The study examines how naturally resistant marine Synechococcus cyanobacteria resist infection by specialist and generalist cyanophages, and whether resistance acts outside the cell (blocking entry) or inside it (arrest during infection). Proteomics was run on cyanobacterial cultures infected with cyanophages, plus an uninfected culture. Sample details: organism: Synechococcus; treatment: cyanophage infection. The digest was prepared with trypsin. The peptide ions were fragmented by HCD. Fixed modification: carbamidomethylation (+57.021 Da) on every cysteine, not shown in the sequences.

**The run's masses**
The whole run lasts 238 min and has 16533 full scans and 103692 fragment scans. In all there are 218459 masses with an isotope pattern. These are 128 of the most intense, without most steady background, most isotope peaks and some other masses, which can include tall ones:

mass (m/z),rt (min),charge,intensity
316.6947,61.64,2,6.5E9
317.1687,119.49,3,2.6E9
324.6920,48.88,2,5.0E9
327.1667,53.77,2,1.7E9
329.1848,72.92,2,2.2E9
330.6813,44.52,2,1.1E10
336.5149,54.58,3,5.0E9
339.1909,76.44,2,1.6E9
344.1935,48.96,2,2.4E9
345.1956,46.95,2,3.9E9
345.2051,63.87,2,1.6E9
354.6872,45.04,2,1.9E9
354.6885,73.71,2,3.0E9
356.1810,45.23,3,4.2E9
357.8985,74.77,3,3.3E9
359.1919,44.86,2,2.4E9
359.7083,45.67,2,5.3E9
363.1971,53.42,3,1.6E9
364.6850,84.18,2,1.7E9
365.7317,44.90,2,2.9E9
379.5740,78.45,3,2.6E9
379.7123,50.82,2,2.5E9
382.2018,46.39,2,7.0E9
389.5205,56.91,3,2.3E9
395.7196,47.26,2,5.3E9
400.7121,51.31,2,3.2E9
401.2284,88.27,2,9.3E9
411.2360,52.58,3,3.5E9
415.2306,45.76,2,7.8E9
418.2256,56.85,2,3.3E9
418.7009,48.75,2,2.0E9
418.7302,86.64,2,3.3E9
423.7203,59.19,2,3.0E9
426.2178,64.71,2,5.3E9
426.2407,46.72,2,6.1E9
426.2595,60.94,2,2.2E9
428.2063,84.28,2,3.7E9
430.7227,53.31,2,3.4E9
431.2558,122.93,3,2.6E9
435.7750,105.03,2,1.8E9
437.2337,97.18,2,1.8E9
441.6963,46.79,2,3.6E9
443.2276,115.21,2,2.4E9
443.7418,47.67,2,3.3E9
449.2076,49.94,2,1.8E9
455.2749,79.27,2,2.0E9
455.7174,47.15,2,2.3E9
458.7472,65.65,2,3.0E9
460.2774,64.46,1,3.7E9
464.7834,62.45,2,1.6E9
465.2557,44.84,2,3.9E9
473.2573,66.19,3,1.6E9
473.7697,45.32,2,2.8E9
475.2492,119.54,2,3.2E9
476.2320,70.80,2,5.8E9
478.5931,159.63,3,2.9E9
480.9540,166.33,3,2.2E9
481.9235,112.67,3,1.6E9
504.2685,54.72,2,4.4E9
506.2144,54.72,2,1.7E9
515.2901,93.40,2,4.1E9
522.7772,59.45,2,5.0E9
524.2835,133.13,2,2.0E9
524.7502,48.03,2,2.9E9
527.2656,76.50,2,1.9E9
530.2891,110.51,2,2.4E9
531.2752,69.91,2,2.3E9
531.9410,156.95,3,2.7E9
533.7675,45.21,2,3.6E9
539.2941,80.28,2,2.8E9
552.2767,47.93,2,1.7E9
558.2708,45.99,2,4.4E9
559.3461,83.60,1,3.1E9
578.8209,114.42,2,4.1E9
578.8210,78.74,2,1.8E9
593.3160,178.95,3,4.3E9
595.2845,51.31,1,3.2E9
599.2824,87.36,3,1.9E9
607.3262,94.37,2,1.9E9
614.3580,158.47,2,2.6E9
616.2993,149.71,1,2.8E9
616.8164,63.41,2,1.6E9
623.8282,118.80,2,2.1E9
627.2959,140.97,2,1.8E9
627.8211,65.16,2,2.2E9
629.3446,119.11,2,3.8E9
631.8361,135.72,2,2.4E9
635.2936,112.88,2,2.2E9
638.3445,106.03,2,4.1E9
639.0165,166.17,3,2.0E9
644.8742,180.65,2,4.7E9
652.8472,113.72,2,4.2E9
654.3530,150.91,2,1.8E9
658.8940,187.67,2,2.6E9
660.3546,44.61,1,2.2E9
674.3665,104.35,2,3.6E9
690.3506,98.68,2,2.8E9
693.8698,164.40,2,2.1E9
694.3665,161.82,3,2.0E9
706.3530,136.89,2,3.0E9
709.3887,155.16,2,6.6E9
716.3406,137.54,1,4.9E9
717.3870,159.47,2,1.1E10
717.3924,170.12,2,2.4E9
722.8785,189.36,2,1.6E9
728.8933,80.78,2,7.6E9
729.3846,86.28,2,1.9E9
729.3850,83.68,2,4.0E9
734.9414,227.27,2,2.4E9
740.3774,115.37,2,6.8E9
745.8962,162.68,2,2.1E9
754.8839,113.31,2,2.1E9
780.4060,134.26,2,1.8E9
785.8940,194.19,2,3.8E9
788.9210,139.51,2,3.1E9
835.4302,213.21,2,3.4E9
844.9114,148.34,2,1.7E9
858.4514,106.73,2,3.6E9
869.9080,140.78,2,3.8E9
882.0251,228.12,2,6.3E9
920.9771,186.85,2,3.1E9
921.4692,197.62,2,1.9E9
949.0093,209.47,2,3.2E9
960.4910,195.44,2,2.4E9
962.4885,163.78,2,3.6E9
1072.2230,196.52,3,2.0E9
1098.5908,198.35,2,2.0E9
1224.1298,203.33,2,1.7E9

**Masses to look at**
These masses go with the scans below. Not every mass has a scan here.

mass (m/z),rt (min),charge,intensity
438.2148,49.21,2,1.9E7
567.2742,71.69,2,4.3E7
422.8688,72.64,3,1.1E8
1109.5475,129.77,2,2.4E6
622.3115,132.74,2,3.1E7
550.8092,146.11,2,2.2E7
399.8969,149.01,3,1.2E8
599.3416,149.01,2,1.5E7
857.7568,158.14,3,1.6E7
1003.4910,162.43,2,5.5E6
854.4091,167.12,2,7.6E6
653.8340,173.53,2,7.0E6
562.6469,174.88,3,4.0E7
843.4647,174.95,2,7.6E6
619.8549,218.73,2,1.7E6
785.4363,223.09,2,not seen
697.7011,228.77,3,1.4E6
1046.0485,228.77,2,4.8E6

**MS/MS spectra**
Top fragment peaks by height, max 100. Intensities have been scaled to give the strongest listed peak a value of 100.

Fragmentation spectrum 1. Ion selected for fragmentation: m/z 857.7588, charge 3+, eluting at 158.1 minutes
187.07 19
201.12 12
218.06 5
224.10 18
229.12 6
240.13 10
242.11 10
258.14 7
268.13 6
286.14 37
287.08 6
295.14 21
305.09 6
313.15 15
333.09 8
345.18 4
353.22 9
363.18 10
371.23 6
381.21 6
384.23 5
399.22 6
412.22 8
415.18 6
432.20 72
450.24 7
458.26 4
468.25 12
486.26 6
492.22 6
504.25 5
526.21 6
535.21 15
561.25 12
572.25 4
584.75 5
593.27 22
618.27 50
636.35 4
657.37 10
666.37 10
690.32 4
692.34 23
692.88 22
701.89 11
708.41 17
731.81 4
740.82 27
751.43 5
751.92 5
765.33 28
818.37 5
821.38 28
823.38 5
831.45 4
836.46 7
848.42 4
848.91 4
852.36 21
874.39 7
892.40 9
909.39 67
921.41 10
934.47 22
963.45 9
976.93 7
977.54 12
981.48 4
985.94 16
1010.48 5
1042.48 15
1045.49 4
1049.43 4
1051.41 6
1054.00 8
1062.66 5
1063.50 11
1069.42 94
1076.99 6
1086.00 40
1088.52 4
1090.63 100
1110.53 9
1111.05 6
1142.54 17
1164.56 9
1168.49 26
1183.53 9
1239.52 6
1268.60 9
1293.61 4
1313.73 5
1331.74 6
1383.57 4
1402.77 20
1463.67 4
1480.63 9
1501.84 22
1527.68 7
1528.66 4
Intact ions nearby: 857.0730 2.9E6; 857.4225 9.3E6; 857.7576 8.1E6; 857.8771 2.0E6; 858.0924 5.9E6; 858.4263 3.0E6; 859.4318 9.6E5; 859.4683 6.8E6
Annotated peaks: internal GE at 187.07; internal CG at 218.06; internal PGS-H2O at 224.10; internal TGV-H2O at 240.13; internal PGS at 242.11; internal TGV at 258.14; internal CGS-H2O at 287.08; internal CGS at 305.09; internal PGSA at 313.15; b_4 at 345.18; internal TGVL at 371.23; internal PGSAV at 412.22; y_3-NH3 at 415.18; y_3 at 432.20; b_5 at 458.26; y_9-H2O(2+) at 526.21; y_9(2+) at 535.21; y_4 at 561.25; internal PGSAVC at 572.25; y_10(2+) at 584.75; y_5 at 618.27; b_14-H2O(2+) at 657.37; b_14(2+) at 666.37; b_15-H2O(2+) at 692.88; b_15(2+) at 701.89; b_7 at 708.41; y_14-H2O(2+) at 731.81; y_14(2+) at 740.82; b_16(2+) at 751.43; y_6 at 765.33; b_17(2+) at 831.45; y_7 at 852.36; y_17-H2O(2+) at 874.39; y_8 at 909.39; b_10 at 977.54; y_9-H2O at 1051.41; y_9 at 1069.42; b_11 at 1090.63; y_10 at 1168.49; y_11 at 1239.52; b_14-H2O at 1313.73; b_14 at 1331.74; y_13 at 1383.57; b_15 at 1402.77; y_14 at 1480.63; b_16 at 1501.84
Match: STGVLLHPTALPGSAVCGSFGEPCR selected as M+1 - almost certain, 99%

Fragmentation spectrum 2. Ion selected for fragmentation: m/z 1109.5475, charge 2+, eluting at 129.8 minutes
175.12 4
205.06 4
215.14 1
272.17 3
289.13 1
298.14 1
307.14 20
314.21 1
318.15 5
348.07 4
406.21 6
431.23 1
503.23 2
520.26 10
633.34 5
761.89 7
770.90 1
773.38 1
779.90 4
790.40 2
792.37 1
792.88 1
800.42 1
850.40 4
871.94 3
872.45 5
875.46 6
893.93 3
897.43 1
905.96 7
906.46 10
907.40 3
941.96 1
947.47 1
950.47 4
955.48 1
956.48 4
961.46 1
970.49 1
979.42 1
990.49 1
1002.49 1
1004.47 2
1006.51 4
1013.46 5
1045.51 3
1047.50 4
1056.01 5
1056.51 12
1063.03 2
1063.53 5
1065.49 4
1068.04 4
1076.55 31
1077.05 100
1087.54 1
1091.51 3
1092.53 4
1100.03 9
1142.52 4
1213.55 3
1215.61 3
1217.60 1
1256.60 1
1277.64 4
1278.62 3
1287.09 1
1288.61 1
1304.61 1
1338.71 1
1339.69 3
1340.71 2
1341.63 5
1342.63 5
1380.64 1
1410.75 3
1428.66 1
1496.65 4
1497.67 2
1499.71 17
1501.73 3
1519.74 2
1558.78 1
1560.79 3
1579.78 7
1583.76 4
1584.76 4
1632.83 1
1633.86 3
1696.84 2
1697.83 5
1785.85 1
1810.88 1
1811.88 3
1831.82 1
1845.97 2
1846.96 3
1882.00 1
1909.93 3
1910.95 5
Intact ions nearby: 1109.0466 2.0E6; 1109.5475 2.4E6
Annotated peaks: b_2 at 205.06; y_2-H2O at 289.13; y_2 at 307.14; b_3 at 318.15; y_3 at 406.21; b_4 at 431.23; y_4-NH3 at 503.23; y_4 at 520.26; y_5 at 633.34; b_14(2+) at 792.37; b_14(2+)+i at 792.88; y_7 at 875.46; b_16-NH3(2+) at 897.43; b_16(2+) at 905.96; b_16(2+)+i at 906.46; b_17(2+) at 955.48; y_8 at 990.49; y_17(2+) at 1006.51; parent-CH4SO(2+) at 1076.55; parent-CH4SO(2+)+i at 1077.05; parent-NH3(2+) at 1100.03; y_10 at 1215.61; b_12 at 1341.63; b_12+i at 1342.63; b_14 at 1583.76; b_14+i at 1584.76; b_15-CH4SO at 1632.83; b_15 at 1696.84; b_15+i at 1697.83; y_15 at 1785.85; b_16 at 1810.88; b_16+i at 1811.88; b_17 at 1909.93
Match: GM[+15.9949]IIGENNRPQDLEINVCK selected as M+2 - almost certain, 99%

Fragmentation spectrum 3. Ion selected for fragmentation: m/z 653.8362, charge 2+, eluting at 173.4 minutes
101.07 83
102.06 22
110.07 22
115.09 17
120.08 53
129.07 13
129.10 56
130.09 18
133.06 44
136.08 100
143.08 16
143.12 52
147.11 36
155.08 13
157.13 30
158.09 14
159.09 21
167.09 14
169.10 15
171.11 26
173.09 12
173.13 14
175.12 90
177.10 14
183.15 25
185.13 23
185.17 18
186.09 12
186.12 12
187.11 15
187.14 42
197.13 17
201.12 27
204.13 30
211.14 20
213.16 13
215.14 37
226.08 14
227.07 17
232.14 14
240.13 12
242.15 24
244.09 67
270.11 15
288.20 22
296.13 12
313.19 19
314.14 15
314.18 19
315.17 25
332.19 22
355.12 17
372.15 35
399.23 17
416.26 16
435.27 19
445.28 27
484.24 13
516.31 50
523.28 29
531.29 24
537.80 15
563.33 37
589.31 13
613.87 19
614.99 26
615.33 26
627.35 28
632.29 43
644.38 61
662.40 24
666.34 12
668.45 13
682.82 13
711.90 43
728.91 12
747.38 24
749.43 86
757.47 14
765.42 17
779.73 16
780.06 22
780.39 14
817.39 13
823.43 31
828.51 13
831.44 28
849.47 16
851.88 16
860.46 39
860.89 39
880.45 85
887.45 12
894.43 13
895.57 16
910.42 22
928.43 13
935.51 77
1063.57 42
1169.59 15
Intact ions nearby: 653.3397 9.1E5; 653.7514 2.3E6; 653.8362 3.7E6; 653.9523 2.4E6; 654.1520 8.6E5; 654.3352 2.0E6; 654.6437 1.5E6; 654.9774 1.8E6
Annotated peaks: immonium Q at 101.07; immonium F at 120.08; y_1-NH3 at 158.09; immonium W at 159.09; y_1 at 175.12; b_2-H2O at 226.08; b_2-NH3 at 227.07; b_2 at 244.09; y_2 at 288.20; internal SVQ at 315.17; b_3-NH3 at 355.12; b_3 at 372.15; y_3 at 435.27; y_8-H2O(2+) at 523.28; y_4 at 563.33; y_5 at 662.40; y_6 at 749.43; y_7 at 935.51; y_8 at 1063.57
Match: DQQWSVQFLR - highly likely, 90%

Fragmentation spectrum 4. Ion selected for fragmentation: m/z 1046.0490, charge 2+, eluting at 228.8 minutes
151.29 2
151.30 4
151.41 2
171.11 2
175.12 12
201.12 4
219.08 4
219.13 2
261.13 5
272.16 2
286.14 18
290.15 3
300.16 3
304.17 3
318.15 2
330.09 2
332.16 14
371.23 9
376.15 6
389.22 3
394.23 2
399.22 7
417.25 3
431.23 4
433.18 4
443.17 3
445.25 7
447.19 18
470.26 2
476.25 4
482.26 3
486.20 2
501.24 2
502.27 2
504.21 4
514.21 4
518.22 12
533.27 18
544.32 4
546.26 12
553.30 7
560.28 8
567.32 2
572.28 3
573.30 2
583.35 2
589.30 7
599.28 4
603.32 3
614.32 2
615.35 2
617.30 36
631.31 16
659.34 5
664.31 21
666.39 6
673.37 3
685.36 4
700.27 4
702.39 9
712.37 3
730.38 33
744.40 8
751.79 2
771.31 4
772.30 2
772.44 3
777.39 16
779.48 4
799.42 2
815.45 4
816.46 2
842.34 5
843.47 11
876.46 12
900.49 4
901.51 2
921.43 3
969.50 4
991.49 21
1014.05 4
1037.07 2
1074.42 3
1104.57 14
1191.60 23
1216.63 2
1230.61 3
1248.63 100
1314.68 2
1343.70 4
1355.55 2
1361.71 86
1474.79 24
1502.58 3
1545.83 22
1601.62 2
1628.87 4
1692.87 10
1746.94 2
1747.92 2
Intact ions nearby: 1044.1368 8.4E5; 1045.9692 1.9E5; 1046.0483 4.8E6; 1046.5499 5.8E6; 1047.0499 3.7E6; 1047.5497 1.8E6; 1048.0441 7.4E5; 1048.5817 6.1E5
Annotated peaks: b_2 at 171.11; y_1 at 175.12; internal SI at 201.12; internal M[+15.9949]A at 219.08; internal IM[+15.9949] at 261.13; b_3 at 286.14; y_2 at 290.15; internal ADI at 300.16; internal IM[+15.9949]A at 332.16; a_4 at 371.23; internal DIM[+15.9949] at 376.15; b_4 at 399.22; internal IM[+15.9949]AI at 445.25; internal ADIM[+15.9949] at 447.19; y_4 at 476.25; b_5-CH4SO at 482.26; y_5 at 533.27; b_5 at 546.26; b_6-CH4SO at 553.30; a_6 at 589.30; b_6-H2O at 599.28; b_6 at 617.30; y_6 at 664.31; a_7 at 702.39; b_7-H2O at 712.37; b_7 at 730.38; y_7 at 777.39; b_8 at 843.47; y_8 at 876.46; b_9 at 900.49; b_10-H2O at 969.50; y_9 at 991.49; parent-CH4SO(2+) at 1014.05; y_10 at 1104.57; y_11 at 1191.60; y_12-H2O at 1230.61; y_12 at 1248.63; y_13-H2O at 1343.70; y_13 at 1361.71; y_14 at 1474.79; y_15 at 1545.83; y_16-CH4SO at 1628.87; y_16 at 1692.87
Match: VADIM[+15.9949]AILGSIDVIMGSVDR - almost certain, 99%

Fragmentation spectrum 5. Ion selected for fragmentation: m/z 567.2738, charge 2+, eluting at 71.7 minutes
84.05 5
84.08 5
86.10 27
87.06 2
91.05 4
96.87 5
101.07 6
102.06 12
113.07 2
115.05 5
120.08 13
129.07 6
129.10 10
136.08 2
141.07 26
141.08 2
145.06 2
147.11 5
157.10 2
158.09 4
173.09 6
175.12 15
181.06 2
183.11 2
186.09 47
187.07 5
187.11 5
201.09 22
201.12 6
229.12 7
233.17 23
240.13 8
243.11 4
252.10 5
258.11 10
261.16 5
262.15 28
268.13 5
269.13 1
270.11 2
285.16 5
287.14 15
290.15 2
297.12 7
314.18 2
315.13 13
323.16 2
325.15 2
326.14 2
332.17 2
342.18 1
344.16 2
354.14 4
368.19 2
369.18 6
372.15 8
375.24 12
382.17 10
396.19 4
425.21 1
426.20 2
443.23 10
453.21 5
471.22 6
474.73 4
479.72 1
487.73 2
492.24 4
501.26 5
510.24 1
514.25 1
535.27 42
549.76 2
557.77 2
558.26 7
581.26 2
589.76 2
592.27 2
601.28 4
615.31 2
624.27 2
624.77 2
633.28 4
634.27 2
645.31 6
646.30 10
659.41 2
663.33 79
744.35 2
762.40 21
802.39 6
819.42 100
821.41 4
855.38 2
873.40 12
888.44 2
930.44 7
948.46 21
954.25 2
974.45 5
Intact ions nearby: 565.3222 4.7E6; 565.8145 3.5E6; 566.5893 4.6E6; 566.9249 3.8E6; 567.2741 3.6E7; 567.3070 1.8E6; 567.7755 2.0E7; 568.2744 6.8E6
Annotated peaks: immonium E-H2O at 84.05; immonium L/I at 86.10; a_2 at 87.06; immonium Q at 101.07; immonium E at 102.06; b_2 at 115.05; internal GA at 129.07; internal GV-CO at 129.10; internal GV at 157.10; a_3 at 158.09; internal AE-CO at 173.09; y_1 at 175.12; internal LS-H2O at 183.11; b_3 at 186.09; internal EG at 187.07; internal AE at 201.09; internal LS at 201.12; internal GAE at 258.11; y_2 at 262.15; internal GVQ at 285.16; a_4 at 287.14; b_4-H2O at 297.12; b_4 at 315.13; y_5-H2O(2+) at 323.16; y_5(2+) at 332.17; a_5 at 344.16; b_5-H2O at 354.14; b_5 at 372.15; y_3 at 375.24; a_6 at 443.23; b_6-H2O at 453.21; b_6 at 471.22; y_8(2+) at 474.73; y_4 at 535.27; parent-H2O(2+) at 558.26; y_5-H2O at 645.31; y_5-NH3 at 646.30; y_5 at 663.33; y_6 at 762.40; y_7-NH3 at 802.39; y_7 at 819.42; y_8-H2O at 930.44; y_8 at 948.46
Match: GGAEGVQCLSR - almost certain, 99%

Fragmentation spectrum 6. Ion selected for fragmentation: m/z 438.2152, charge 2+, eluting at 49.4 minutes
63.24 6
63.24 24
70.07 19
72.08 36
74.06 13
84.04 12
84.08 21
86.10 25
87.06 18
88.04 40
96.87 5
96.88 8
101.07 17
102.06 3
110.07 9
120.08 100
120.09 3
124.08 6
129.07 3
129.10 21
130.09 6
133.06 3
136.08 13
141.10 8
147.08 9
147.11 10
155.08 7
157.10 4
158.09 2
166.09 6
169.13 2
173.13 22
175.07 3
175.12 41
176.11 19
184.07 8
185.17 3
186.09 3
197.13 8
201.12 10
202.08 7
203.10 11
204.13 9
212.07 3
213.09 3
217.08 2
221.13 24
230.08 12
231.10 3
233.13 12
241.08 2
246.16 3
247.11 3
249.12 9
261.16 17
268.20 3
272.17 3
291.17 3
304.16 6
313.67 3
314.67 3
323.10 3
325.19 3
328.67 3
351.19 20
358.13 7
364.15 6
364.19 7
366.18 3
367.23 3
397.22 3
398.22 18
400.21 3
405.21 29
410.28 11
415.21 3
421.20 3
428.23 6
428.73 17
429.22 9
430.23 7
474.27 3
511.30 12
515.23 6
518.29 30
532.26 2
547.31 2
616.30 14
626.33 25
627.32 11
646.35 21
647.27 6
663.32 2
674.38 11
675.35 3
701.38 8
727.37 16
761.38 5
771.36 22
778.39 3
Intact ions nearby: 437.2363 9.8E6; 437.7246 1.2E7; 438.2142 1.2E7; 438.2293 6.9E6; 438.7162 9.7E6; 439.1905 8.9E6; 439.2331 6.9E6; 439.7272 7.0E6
Annotated peaks: immonium T at 74.06; immonium E-H2O at 84.04; immonium L/I at 86.10; a_1 at 87.06; immonium D at 88.04; immonium Q at 101.07; immonium E at 102.06; y_1-NH3 at 158.09; y_1 at 175.12; a_2 at 202.08; b_2-H2O at 212.07; b_2 at 230.08; y_2 at 304.16; y_5-H2O(2+) at 314.67; b_3 at 358.13; y_3 at 405.21; y_4 at 518.29; y_5 at 646.35; y_6 at 761.38
Match: NDQLTER - almost certain, 99%

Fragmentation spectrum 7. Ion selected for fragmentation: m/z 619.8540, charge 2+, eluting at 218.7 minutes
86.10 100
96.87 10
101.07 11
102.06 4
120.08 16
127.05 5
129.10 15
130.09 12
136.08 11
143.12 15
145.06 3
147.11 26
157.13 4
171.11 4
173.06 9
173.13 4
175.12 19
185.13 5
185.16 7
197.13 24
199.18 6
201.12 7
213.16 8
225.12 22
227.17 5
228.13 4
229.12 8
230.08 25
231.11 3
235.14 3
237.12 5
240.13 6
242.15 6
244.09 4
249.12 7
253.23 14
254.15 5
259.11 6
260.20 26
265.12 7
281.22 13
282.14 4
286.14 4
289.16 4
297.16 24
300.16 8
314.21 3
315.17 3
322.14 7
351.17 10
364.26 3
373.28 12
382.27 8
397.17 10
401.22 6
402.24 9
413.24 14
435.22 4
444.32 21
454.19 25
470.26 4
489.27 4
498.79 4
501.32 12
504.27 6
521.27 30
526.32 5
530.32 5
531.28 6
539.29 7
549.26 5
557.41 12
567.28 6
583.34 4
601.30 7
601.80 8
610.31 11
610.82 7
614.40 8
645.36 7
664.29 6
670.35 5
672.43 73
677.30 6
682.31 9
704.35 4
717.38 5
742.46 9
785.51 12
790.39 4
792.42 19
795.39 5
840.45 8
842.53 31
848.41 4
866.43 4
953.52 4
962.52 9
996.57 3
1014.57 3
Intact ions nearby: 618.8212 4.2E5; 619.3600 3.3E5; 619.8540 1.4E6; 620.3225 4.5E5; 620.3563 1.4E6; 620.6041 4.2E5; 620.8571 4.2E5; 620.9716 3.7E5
Annotated peaks: immonium L/I at 86.10; immonium Q at 101.07; y_1-H2O at 129.10; y_1-NH3 at 130.09; internal LG-CO at 143.12; internal GD-CO at 145.06; y_1 at 147.11; internal IA-CO at 157.13; internal LG at 171.11; internal GD at 173.06; internal IA at 185.13; a_2 at 197.13; internal LL-CO at 199.18; internal ID-CO at 201.12; b_2 at 225.12; internal LL at 227.17; internal ID at 229.12; internal GDG at 230.08; a_3 at 254.15; y_2 at 260.20; b_3-NH3 at 265.12; b_3 at 282.14; internal LGD at 286.14; internal DIA at 300.16; y_3 at 373.28; b_4 at 397.17; internal IDIA at 413.24; y_4 at 444.32; b_5 at 454.19; y_10-H2O(2+) at 498.79; a_6 at 539.29; b_6-H2O at 549.26; y_5 at 557.41; b_6 at 567.28; b_7-H2O at 664.29; y_6 at 672.43; b_7 at 682.31; y_7 at 785.51; b_8 at 795.39; y_8 at 842.53; b_9-H2O at 848.41; b_9 at 866.43; y_10-H2O at 996.57; y_10 at 1014.57
Match: [-17.0265]-QLGDGIDIALLK - almost certain, 99%

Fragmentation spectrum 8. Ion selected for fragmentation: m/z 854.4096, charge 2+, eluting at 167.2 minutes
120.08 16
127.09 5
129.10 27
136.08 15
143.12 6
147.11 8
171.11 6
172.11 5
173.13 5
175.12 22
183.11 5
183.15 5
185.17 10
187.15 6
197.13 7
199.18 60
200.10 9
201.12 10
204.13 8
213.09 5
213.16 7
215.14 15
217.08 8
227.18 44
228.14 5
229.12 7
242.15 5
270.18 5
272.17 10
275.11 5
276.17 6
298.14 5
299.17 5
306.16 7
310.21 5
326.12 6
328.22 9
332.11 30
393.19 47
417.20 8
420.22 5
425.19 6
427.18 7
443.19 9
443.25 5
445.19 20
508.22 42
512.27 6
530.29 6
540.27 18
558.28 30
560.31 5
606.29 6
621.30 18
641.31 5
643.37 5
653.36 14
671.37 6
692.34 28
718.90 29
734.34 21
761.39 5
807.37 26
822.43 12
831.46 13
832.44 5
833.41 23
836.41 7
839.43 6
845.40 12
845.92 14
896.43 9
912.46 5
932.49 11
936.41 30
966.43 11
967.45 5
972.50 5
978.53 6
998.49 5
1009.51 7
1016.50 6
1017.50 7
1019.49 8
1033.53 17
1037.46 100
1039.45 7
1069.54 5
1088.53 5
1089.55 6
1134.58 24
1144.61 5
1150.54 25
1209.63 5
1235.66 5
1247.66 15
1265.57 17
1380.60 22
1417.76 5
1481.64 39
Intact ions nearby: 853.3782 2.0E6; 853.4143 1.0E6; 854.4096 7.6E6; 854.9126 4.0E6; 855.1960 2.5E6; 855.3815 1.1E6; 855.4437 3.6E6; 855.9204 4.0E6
Annotated peaks: y_1 at 175.12; internal LT-CO at 187.15; internal LT-H2O at 197.13; a_2 at 199.18; internal DI-CO at 201.12; internal LT at 215.14; internal TD at 217.08; b_2 at 227.18; internal DI at 229.12; y_2 at 306.16; b_3-H2O at 310.21; b_3 at 328.22; internal TDD at 332.11; y_3 at 393.19; b_4 at 443.25; internal LTDD at 445.19; y_4 at 508.22; a_5 at 530.29; b_5-H2O at 540.27; b_5 at 558.28; y_5 at 621.30; a_6 at 643.37; b_6-H2O at 653.36; b_6 at 671.37; y_6 at 692.34; y_7 at 807.37; parent-H2O(2+) at 845.40; y_8 at 936.41; y_9 at 1037.46; y_10 at 1150.54; y_11 at 1265.57; y_12 at 1380.60; y_13 at 1481.64
Match: LLTDDITEDALN[+0.9840]SMR - almost certain, 99%

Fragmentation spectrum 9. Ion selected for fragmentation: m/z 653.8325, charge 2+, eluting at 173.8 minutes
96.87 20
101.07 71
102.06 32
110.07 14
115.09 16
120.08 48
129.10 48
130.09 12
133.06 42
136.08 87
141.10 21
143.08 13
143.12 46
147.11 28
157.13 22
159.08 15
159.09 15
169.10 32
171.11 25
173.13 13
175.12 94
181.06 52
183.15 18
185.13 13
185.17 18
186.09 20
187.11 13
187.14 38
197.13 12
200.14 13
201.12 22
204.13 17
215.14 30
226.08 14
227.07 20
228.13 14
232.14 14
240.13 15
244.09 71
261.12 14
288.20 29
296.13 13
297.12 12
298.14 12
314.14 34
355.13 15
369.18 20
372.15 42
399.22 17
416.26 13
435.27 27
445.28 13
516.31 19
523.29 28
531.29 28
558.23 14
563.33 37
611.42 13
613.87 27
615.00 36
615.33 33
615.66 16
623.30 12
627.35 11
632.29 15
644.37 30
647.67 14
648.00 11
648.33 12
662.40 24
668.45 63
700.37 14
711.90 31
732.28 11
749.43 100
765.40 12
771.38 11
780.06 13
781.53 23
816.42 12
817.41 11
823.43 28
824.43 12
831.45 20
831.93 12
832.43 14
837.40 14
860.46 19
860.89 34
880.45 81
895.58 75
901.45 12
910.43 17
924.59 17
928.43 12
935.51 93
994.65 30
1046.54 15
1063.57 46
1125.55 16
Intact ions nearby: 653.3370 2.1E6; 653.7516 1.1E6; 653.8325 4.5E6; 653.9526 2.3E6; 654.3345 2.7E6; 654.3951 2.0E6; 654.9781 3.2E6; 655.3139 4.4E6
Same precursor as scan 3 and at about the same time. Shared peaks include that scan's y_1, y_2, y_3, y_4, y_5, y_6, y_7 and y_8.
Annotated peaks: immonium Q at 101.07; immonium F at 120.08; immonium W at 159.09; y_1 at 175.12; b_2-H2O at 226.08; b_2-NH3 at 227.07; b_2 at 244.09; y_2 at 288.20; b_3-NH3 at 355.13; b_3 at 372.15; y_3 at 435.27; y_8-H2O(2+) at 523.29; b_4 at 558.23; y_4 at 563.33; y_5 at 662.40; y_6 at 749.43; y_7 at 935.51; y_8-NH3 at 1046.54; y_8 at 1063.57
Match: DQQWSVQFLR - almost certain, 99%

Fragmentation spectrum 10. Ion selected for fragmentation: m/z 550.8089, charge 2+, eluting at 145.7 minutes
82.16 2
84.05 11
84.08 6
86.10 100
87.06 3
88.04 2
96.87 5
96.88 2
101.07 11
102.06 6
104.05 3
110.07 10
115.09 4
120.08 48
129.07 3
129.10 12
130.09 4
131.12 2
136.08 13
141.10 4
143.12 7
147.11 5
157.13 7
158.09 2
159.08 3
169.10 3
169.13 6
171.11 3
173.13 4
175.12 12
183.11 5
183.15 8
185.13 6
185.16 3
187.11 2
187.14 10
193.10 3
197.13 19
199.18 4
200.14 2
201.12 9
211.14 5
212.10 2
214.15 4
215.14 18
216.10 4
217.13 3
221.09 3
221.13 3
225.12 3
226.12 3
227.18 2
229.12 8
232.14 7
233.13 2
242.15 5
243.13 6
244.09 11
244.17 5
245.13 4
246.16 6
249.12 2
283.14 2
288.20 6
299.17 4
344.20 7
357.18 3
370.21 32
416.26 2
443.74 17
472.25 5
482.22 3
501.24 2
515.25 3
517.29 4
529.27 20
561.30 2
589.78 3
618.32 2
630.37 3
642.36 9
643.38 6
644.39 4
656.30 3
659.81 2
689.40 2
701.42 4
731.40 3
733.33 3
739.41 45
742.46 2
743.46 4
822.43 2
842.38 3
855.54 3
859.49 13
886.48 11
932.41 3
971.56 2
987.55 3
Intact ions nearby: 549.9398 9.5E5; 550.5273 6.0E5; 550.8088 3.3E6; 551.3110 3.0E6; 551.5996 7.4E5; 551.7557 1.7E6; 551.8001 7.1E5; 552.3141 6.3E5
Annotated peaks: immonium E-H2O at 84.05; immonium L/I at 86.10; immonium E at 102.06; immonium F at 120.08; internal IG-CO at 143.12; y_1-NH3 at 158.09; internal IG at 171.11; y_1 at 175.12; internal PI-CO at 183.15; a_2 at 187.14; b_2-H2O at 197.13; internal PI at 211.14; b_2 at 215.14; internal FP-CO at 217.13; internal TF-CO at 221.13; internal FP at 245.13; y_2 at 246.16; internal TF at 249.12; b_3-H2O at 344.20; y_7(2+) at 370.21; y_8(2+) at 443.74; y_4 at 472.25; y_5 at 529.27; y_6 at 642.36; y_7 at 739.41; y_8 at 886.48
Match: ITFPIGPEAR - almost certain, 99%

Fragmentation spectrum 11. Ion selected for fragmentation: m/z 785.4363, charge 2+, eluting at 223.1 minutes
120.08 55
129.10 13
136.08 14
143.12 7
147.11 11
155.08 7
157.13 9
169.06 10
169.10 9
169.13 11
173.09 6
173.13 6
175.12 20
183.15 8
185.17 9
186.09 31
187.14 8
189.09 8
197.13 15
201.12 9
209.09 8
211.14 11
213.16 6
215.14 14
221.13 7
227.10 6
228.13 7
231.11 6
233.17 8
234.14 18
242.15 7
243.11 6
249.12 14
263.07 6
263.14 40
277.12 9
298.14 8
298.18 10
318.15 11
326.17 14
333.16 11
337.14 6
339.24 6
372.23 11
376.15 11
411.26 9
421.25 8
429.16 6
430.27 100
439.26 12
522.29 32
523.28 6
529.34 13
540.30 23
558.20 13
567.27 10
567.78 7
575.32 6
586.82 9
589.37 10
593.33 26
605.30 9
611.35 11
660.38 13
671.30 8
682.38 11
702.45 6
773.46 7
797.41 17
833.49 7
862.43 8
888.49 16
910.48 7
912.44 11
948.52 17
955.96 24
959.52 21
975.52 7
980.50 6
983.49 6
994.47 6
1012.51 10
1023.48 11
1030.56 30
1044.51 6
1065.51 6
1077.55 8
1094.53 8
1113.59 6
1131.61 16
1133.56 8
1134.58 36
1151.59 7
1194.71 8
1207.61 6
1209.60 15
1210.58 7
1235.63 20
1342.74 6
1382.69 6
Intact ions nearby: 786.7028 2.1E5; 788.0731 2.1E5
Annotated peaks: y_1-H2O at 129.10; y_1 at 147.11; a_2 at 197.13; y_2 at 234.14; a_3 at 298.18; b_3 at 326.17; a_4 at 411.26; b_4-H2O at 421.25; y_4 at 430.27; b_4 at 439.26; b_5-H2O at 522.29; b_5-NH3 at 523.28; y_5 at 529.34; b_5 at 540.30; b_6-H2O at 593.33; y_6 at 660.38; b_7 at 682.38; y_7 at 773.46; b_8 at 797.41; y_8 at 888.49; b_9 at 910.48; y_9 at 959.52; y_10 at 1030.56; y_11-H2O at 1113.59; y_11 at 1131.61
Match: [-17.0265]-QLTLTAADLMVPVSK - almost certain, 99%

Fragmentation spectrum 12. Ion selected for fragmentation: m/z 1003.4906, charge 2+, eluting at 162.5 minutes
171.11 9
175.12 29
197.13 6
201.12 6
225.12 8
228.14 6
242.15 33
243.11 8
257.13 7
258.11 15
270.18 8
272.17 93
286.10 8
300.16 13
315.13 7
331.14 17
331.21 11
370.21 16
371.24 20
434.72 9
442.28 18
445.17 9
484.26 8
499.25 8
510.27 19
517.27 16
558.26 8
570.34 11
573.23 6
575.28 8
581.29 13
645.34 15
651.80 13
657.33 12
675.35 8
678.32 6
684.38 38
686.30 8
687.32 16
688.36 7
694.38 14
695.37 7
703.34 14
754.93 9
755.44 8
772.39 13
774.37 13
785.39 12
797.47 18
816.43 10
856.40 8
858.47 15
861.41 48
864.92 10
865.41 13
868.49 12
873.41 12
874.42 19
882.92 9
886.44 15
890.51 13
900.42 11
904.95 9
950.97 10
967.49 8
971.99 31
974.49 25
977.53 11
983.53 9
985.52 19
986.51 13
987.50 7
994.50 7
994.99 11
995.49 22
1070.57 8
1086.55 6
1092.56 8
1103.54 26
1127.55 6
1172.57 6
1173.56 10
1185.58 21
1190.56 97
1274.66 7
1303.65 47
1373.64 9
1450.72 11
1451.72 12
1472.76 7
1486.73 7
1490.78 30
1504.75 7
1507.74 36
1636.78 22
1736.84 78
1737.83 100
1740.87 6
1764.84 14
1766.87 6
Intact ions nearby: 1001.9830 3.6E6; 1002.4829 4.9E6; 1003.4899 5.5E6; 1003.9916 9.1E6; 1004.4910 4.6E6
Annotated peaks: y_1 at 175.12; b_2-NH3 at 225.12; b_2 at 242.15; internal QEG at 315.13; y_3 at 331.21; b_3 at 370.21; b_4 at 499.25; y_5 at 517.27; y_6 at 645.34; a_6 at 675.35; b_6 at 703.34; y_7 at 774.37; b_7 at 816.43; y_8 at 861.41; y_16-NH3(2+) at 874.42; y_16(2+) at 882.92; y_9 at 974.49; parent-NH3(2+) at 994.99; parent-NH3(2+)+i at 995.49; y_10 at 1103.54; y_11 at 1190.56; y_12 at 1303.65; y_13 at 1450.72; y_13+i at 1451.72; y_14 at 1507.74; y_15 at 1636.78; y_16 at 1764.84
Match: LQQEGFISEISEQGEGVR - highly likely, 90%

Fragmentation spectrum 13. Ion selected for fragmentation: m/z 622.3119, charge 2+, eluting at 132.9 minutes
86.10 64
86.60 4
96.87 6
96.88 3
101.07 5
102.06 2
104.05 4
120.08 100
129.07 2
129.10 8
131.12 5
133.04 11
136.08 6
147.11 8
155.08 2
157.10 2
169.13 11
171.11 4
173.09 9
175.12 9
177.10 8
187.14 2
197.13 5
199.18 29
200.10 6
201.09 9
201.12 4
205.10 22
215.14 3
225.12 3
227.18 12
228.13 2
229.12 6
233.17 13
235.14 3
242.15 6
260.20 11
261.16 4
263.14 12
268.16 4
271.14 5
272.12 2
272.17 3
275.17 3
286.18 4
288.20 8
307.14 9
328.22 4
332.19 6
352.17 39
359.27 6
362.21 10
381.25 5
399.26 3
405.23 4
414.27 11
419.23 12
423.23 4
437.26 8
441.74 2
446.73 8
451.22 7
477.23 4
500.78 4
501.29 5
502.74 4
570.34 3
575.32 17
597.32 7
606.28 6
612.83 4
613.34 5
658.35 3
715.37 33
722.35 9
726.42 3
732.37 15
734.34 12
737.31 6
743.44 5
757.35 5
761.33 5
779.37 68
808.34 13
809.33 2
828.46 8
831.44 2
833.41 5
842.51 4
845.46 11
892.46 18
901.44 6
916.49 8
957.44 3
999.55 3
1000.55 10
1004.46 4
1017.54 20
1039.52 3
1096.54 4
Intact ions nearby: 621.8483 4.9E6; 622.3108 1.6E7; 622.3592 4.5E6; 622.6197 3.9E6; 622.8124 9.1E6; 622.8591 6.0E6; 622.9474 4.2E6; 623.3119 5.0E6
Annotated peaks: immonium L/I at 86.10; internal GA-CO at 101.07; immonium M at 104.05; immonium F at 120.08; internal GA at 129.07; y_1-H2O at 129.10; y_1 at 147.11; internal GV at 157.10; internal IG at 171.11; a_2 at 177.10; y_2-NH3 at 201.12; b_2 at 205.10; internal FI-CO at 233.17; internal FI at 261.16; y_3 at 275.17; y_4 at 332.19; b_3 at 352.17; y_5 at 419.23; y_10(2+) at 446.73; y_7 at 575.32; y_8-CH4SO at 658.35; y_9-CH4SO at 715.37; y_8 at 722.35; y_9 at 779.37; y_10-CH4SO at 828.46; y_10 at 892.46; y_11 at 1039.52; y_12 at 1096.54
Match: FGFIGM[+15.9949]GVSGGAK - almost certain, 99%

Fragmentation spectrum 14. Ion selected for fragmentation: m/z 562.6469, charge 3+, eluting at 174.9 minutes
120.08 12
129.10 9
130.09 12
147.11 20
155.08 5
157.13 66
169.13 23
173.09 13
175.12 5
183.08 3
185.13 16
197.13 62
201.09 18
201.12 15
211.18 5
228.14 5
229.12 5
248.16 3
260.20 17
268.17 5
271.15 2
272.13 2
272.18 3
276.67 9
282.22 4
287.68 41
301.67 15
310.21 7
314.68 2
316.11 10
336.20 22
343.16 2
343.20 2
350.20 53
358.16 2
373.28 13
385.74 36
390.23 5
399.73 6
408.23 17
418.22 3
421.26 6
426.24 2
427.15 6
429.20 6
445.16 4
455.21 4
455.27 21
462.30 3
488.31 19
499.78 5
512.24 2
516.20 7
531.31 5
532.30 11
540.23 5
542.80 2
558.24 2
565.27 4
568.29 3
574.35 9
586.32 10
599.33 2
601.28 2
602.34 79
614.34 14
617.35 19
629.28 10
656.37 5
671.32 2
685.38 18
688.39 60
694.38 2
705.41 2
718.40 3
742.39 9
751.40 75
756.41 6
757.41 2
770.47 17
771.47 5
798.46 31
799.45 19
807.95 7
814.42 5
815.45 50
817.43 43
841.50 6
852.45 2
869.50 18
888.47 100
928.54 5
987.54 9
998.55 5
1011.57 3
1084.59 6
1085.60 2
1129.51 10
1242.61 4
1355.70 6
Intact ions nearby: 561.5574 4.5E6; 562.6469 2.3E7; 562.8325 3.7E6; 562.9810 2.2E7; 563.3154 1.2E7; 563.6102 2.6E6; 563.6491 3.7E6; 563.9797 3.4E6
Annotated peaks: immonium F at 120.08; y_1-H2O at 129.10; y_1-NH3 at 130.09; y_1 at 147.11; a_2 at 157.13; internal PV-CO at 169.13; internal AE-CO at 173.09; internal AE-H2O at 183.08; b_2 at 185.13; internal PV at 197.13; internal AE at 201.09; internal DL-CO at 201.12; b_4(2+) at 228.14; internal DL at 229.12; y_2 at 260.20; internal PVA at 268.17; internal NR at 271.15; internal AEA at 272.13; b_5(2+) at 301.67; internal AED at 316.11; b_6(2+) at 350.20; internal EDL at 358.16; y_3 at 373.28; b_7(2+) at 399.73; internal NRF at 418.22; internal AEDL at 429.20; internal EAED at 445.16; b_4 at 455.27; y_4 at 488.31; b_9(2+) at 499.78; internal INRF at 531.31; y_10(2+) at 542.80; a_5 at 574.35; b_5 at 602.34; y_5 at 617.35; y_12-H2O(2+) at 685.38; y_6 at 688.39; y_12(2+) at 694.38; y_13-H2O(2+) at 742.39; y_13(2+) at 751.40; b_7 at 798.46; y_14(2+) at 807.95; y_7 at 817.43; a_8 at 841.50; b_8 at 869.50; y_8 at 888.47; y_9 at 987.54; b_9 at 998.55; y_10 at 1084.59
Match: AINRFPVAEAEDLLK - almost certain, 99%

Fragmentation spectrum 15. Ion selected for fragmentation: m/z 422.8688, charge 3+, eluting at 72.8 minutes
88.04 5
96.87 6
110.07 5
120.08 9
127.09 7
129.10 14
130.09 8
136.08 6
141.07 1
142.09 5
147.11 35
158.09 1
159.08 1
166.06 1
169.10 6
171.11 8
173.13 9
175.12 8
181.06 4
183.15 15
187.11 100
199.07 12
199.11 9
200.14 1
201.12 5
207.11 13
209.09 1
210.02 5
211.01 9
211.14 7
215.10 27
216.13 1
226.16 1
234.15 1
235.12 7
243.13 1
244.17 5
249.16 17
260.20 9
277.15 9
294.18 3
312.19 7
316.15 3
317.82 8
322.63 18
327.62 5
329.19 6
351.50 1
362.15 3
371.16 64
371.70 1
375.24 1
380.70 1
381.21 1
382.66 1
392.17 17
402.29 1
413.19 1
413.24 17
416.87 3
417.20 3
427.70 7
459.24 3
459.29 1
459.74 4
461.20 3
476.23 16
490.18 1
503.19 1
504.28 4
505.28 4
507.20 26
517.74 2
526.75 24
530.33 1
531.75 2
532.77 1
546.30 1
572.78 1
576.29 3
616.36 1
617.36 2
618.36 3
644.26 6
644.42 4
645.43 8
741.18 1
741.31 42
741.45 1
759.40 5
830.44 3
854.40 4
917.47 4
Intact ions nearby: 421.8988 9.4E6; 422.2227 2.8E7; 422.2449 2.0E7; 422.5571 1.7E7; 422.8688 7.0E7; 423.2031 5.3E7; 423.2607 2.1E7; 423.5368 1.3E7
Annotated peaks: a_1 at 88.04; immonium H at 110.07; y_1-NH3 at 158.09; internal TP-CO at 171.11; internal VT-CO at 173.13; y_1 at 175.12; internal PL-CO at 183.15; a_2 at 187.11; internal TP at 199.11; internal VT at 201.12; internal PL at 211.14; b_2 at 215.10; internal TPL-H2O at 294.18; internal TPL at 312.19; b_3 at 316.15; y_8(3+) at 317.82; y_5(2+) at 322.63; y_9(3+) at 351.50; y_6(2+) at 371.16; b_7-H2O(2+) at 371.70; b_7(2+) at 380.70; y_3 at 392.17; parent-H2O(3+) at 416.87; parent-H2O(3+)+i at 417.20; y_7(2+) at 427.70; y_8(2+) at 476.23; y_4 at 507.20; y_9(2+) at 526.75; y_10(2+) at 576.29; y_5 at 644.26; y_6 at 741.31; y_7 at 854.40
Match: DVTPLPHN[+0.9840]GCR - more likely than not, 80%; or DVTPIPHN[+0.9840]GCR - less likely, 20%
The I/L forms fit the peaks equally well.

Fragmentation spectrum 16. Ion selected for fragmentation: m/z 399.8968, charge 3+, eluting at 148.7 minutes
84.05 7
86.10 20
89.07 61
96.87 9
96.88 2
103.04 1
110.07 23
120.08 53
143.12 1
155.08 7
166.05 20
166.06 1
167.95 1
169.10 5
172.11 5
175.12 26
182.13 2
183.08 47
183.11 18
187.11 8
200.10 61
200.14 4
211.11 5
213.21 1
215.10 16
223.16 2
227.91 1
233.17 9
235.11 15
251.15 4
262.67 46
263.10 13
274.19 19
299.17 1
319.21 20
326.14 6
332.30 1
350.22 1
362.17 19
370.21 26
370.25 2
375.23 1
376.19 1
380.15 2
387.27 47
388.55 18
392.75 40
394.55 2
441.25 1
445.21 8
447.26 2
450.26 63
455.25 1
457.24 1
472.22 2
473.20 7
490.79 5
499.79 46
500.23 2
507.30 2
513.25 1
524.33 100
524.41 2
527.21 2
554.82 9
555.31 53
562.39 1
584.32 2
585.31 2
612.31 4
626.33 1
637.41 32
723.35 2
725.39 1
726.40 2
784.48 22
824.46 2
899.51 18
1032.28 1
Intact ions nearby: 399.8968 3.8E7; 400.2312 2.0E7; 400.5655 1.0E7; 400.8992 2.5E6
Annotated peaks: immonium Q-NH3 at 84.05; immonium L/I at 86.10; immonium H at 110.07; immonium F at 120.08; a_2 at 172.11; y_1 at 175.12; b_2-NH3 at 183.08; internal VD-CO at 187.11; b_2 at 200.10; internal VD at 215.10; internal IH-CO at 223.16; internal DF-CO at 235.11; internal IH at 251.15; y_4(2+) at 262.67; internal DF at 263.10; y_2 at 274.19; b_3 at 299.17; y_5(2+) at 319.21; internal HLV at 350.22; internal VDF at 362.17; internal DFI at 376.19; y_3 at 387.27; y_6(2+) at 392.75; y_7-H2O(2+) at 441.25; y_7(2+) at 450.26; y_8-H2O(2+) at 490.79; y_8(2+) at 499.79; y_4-NH3 at 507.30; internal DFIH at 513.25; y_4 at 524.33; y_9-H2O(2+) at 554.82; y_9-NH3(2+) at 555.31; y_5 at 637.41; y_6 at 784.48; y_7 at 899.51
Match: AQVDFIHLVR - almost certain, 99%

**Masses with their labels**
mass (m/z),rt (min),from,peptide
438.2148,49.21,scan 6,NDQLTER
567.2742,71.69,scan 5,GGAEGVQCLSR
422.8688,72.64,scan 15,DVTPLPHN[+0.9840]GCR (I or L uncertain)
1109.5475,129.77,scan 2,GM[+15.9949]IIGENNRPQDLEINVCK selected as M+2
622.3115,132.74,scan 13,FGFIGM[+15.9949]GVSGGAK
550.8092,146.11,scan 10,ITFPIGPEAR
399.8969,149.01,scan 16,AQVDFIHLVR
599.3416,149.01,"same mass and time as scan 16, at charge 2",AQVDFIHLVR
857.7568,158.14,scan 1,STGVLLHPTALPGSAVCGSFGEPCR selected as M+1
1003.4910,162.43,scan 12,LQQEGFISEISEQGEGVR
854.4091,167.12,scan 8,LLTDDITEDALN[+0.9840]SMR
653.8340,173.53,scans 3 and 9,DQQWSVQFLR
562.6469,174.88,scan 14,AINRFPVAEAEDLLK
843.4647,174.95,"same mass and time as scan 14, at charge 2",AINRFPVAEAEDLLK
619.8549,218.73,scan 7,[-17.0265]-QLGDGIDIALLK
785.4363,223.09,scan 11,[-17.0265]-QLTLTAADLMVPVSK
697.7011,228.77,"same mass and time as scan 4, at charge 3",VADIM[+15.9949]AILGSIDVIMGSVDR
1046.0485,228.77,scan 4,VADIM[+15.9949]AILGSIDVIMGSVDR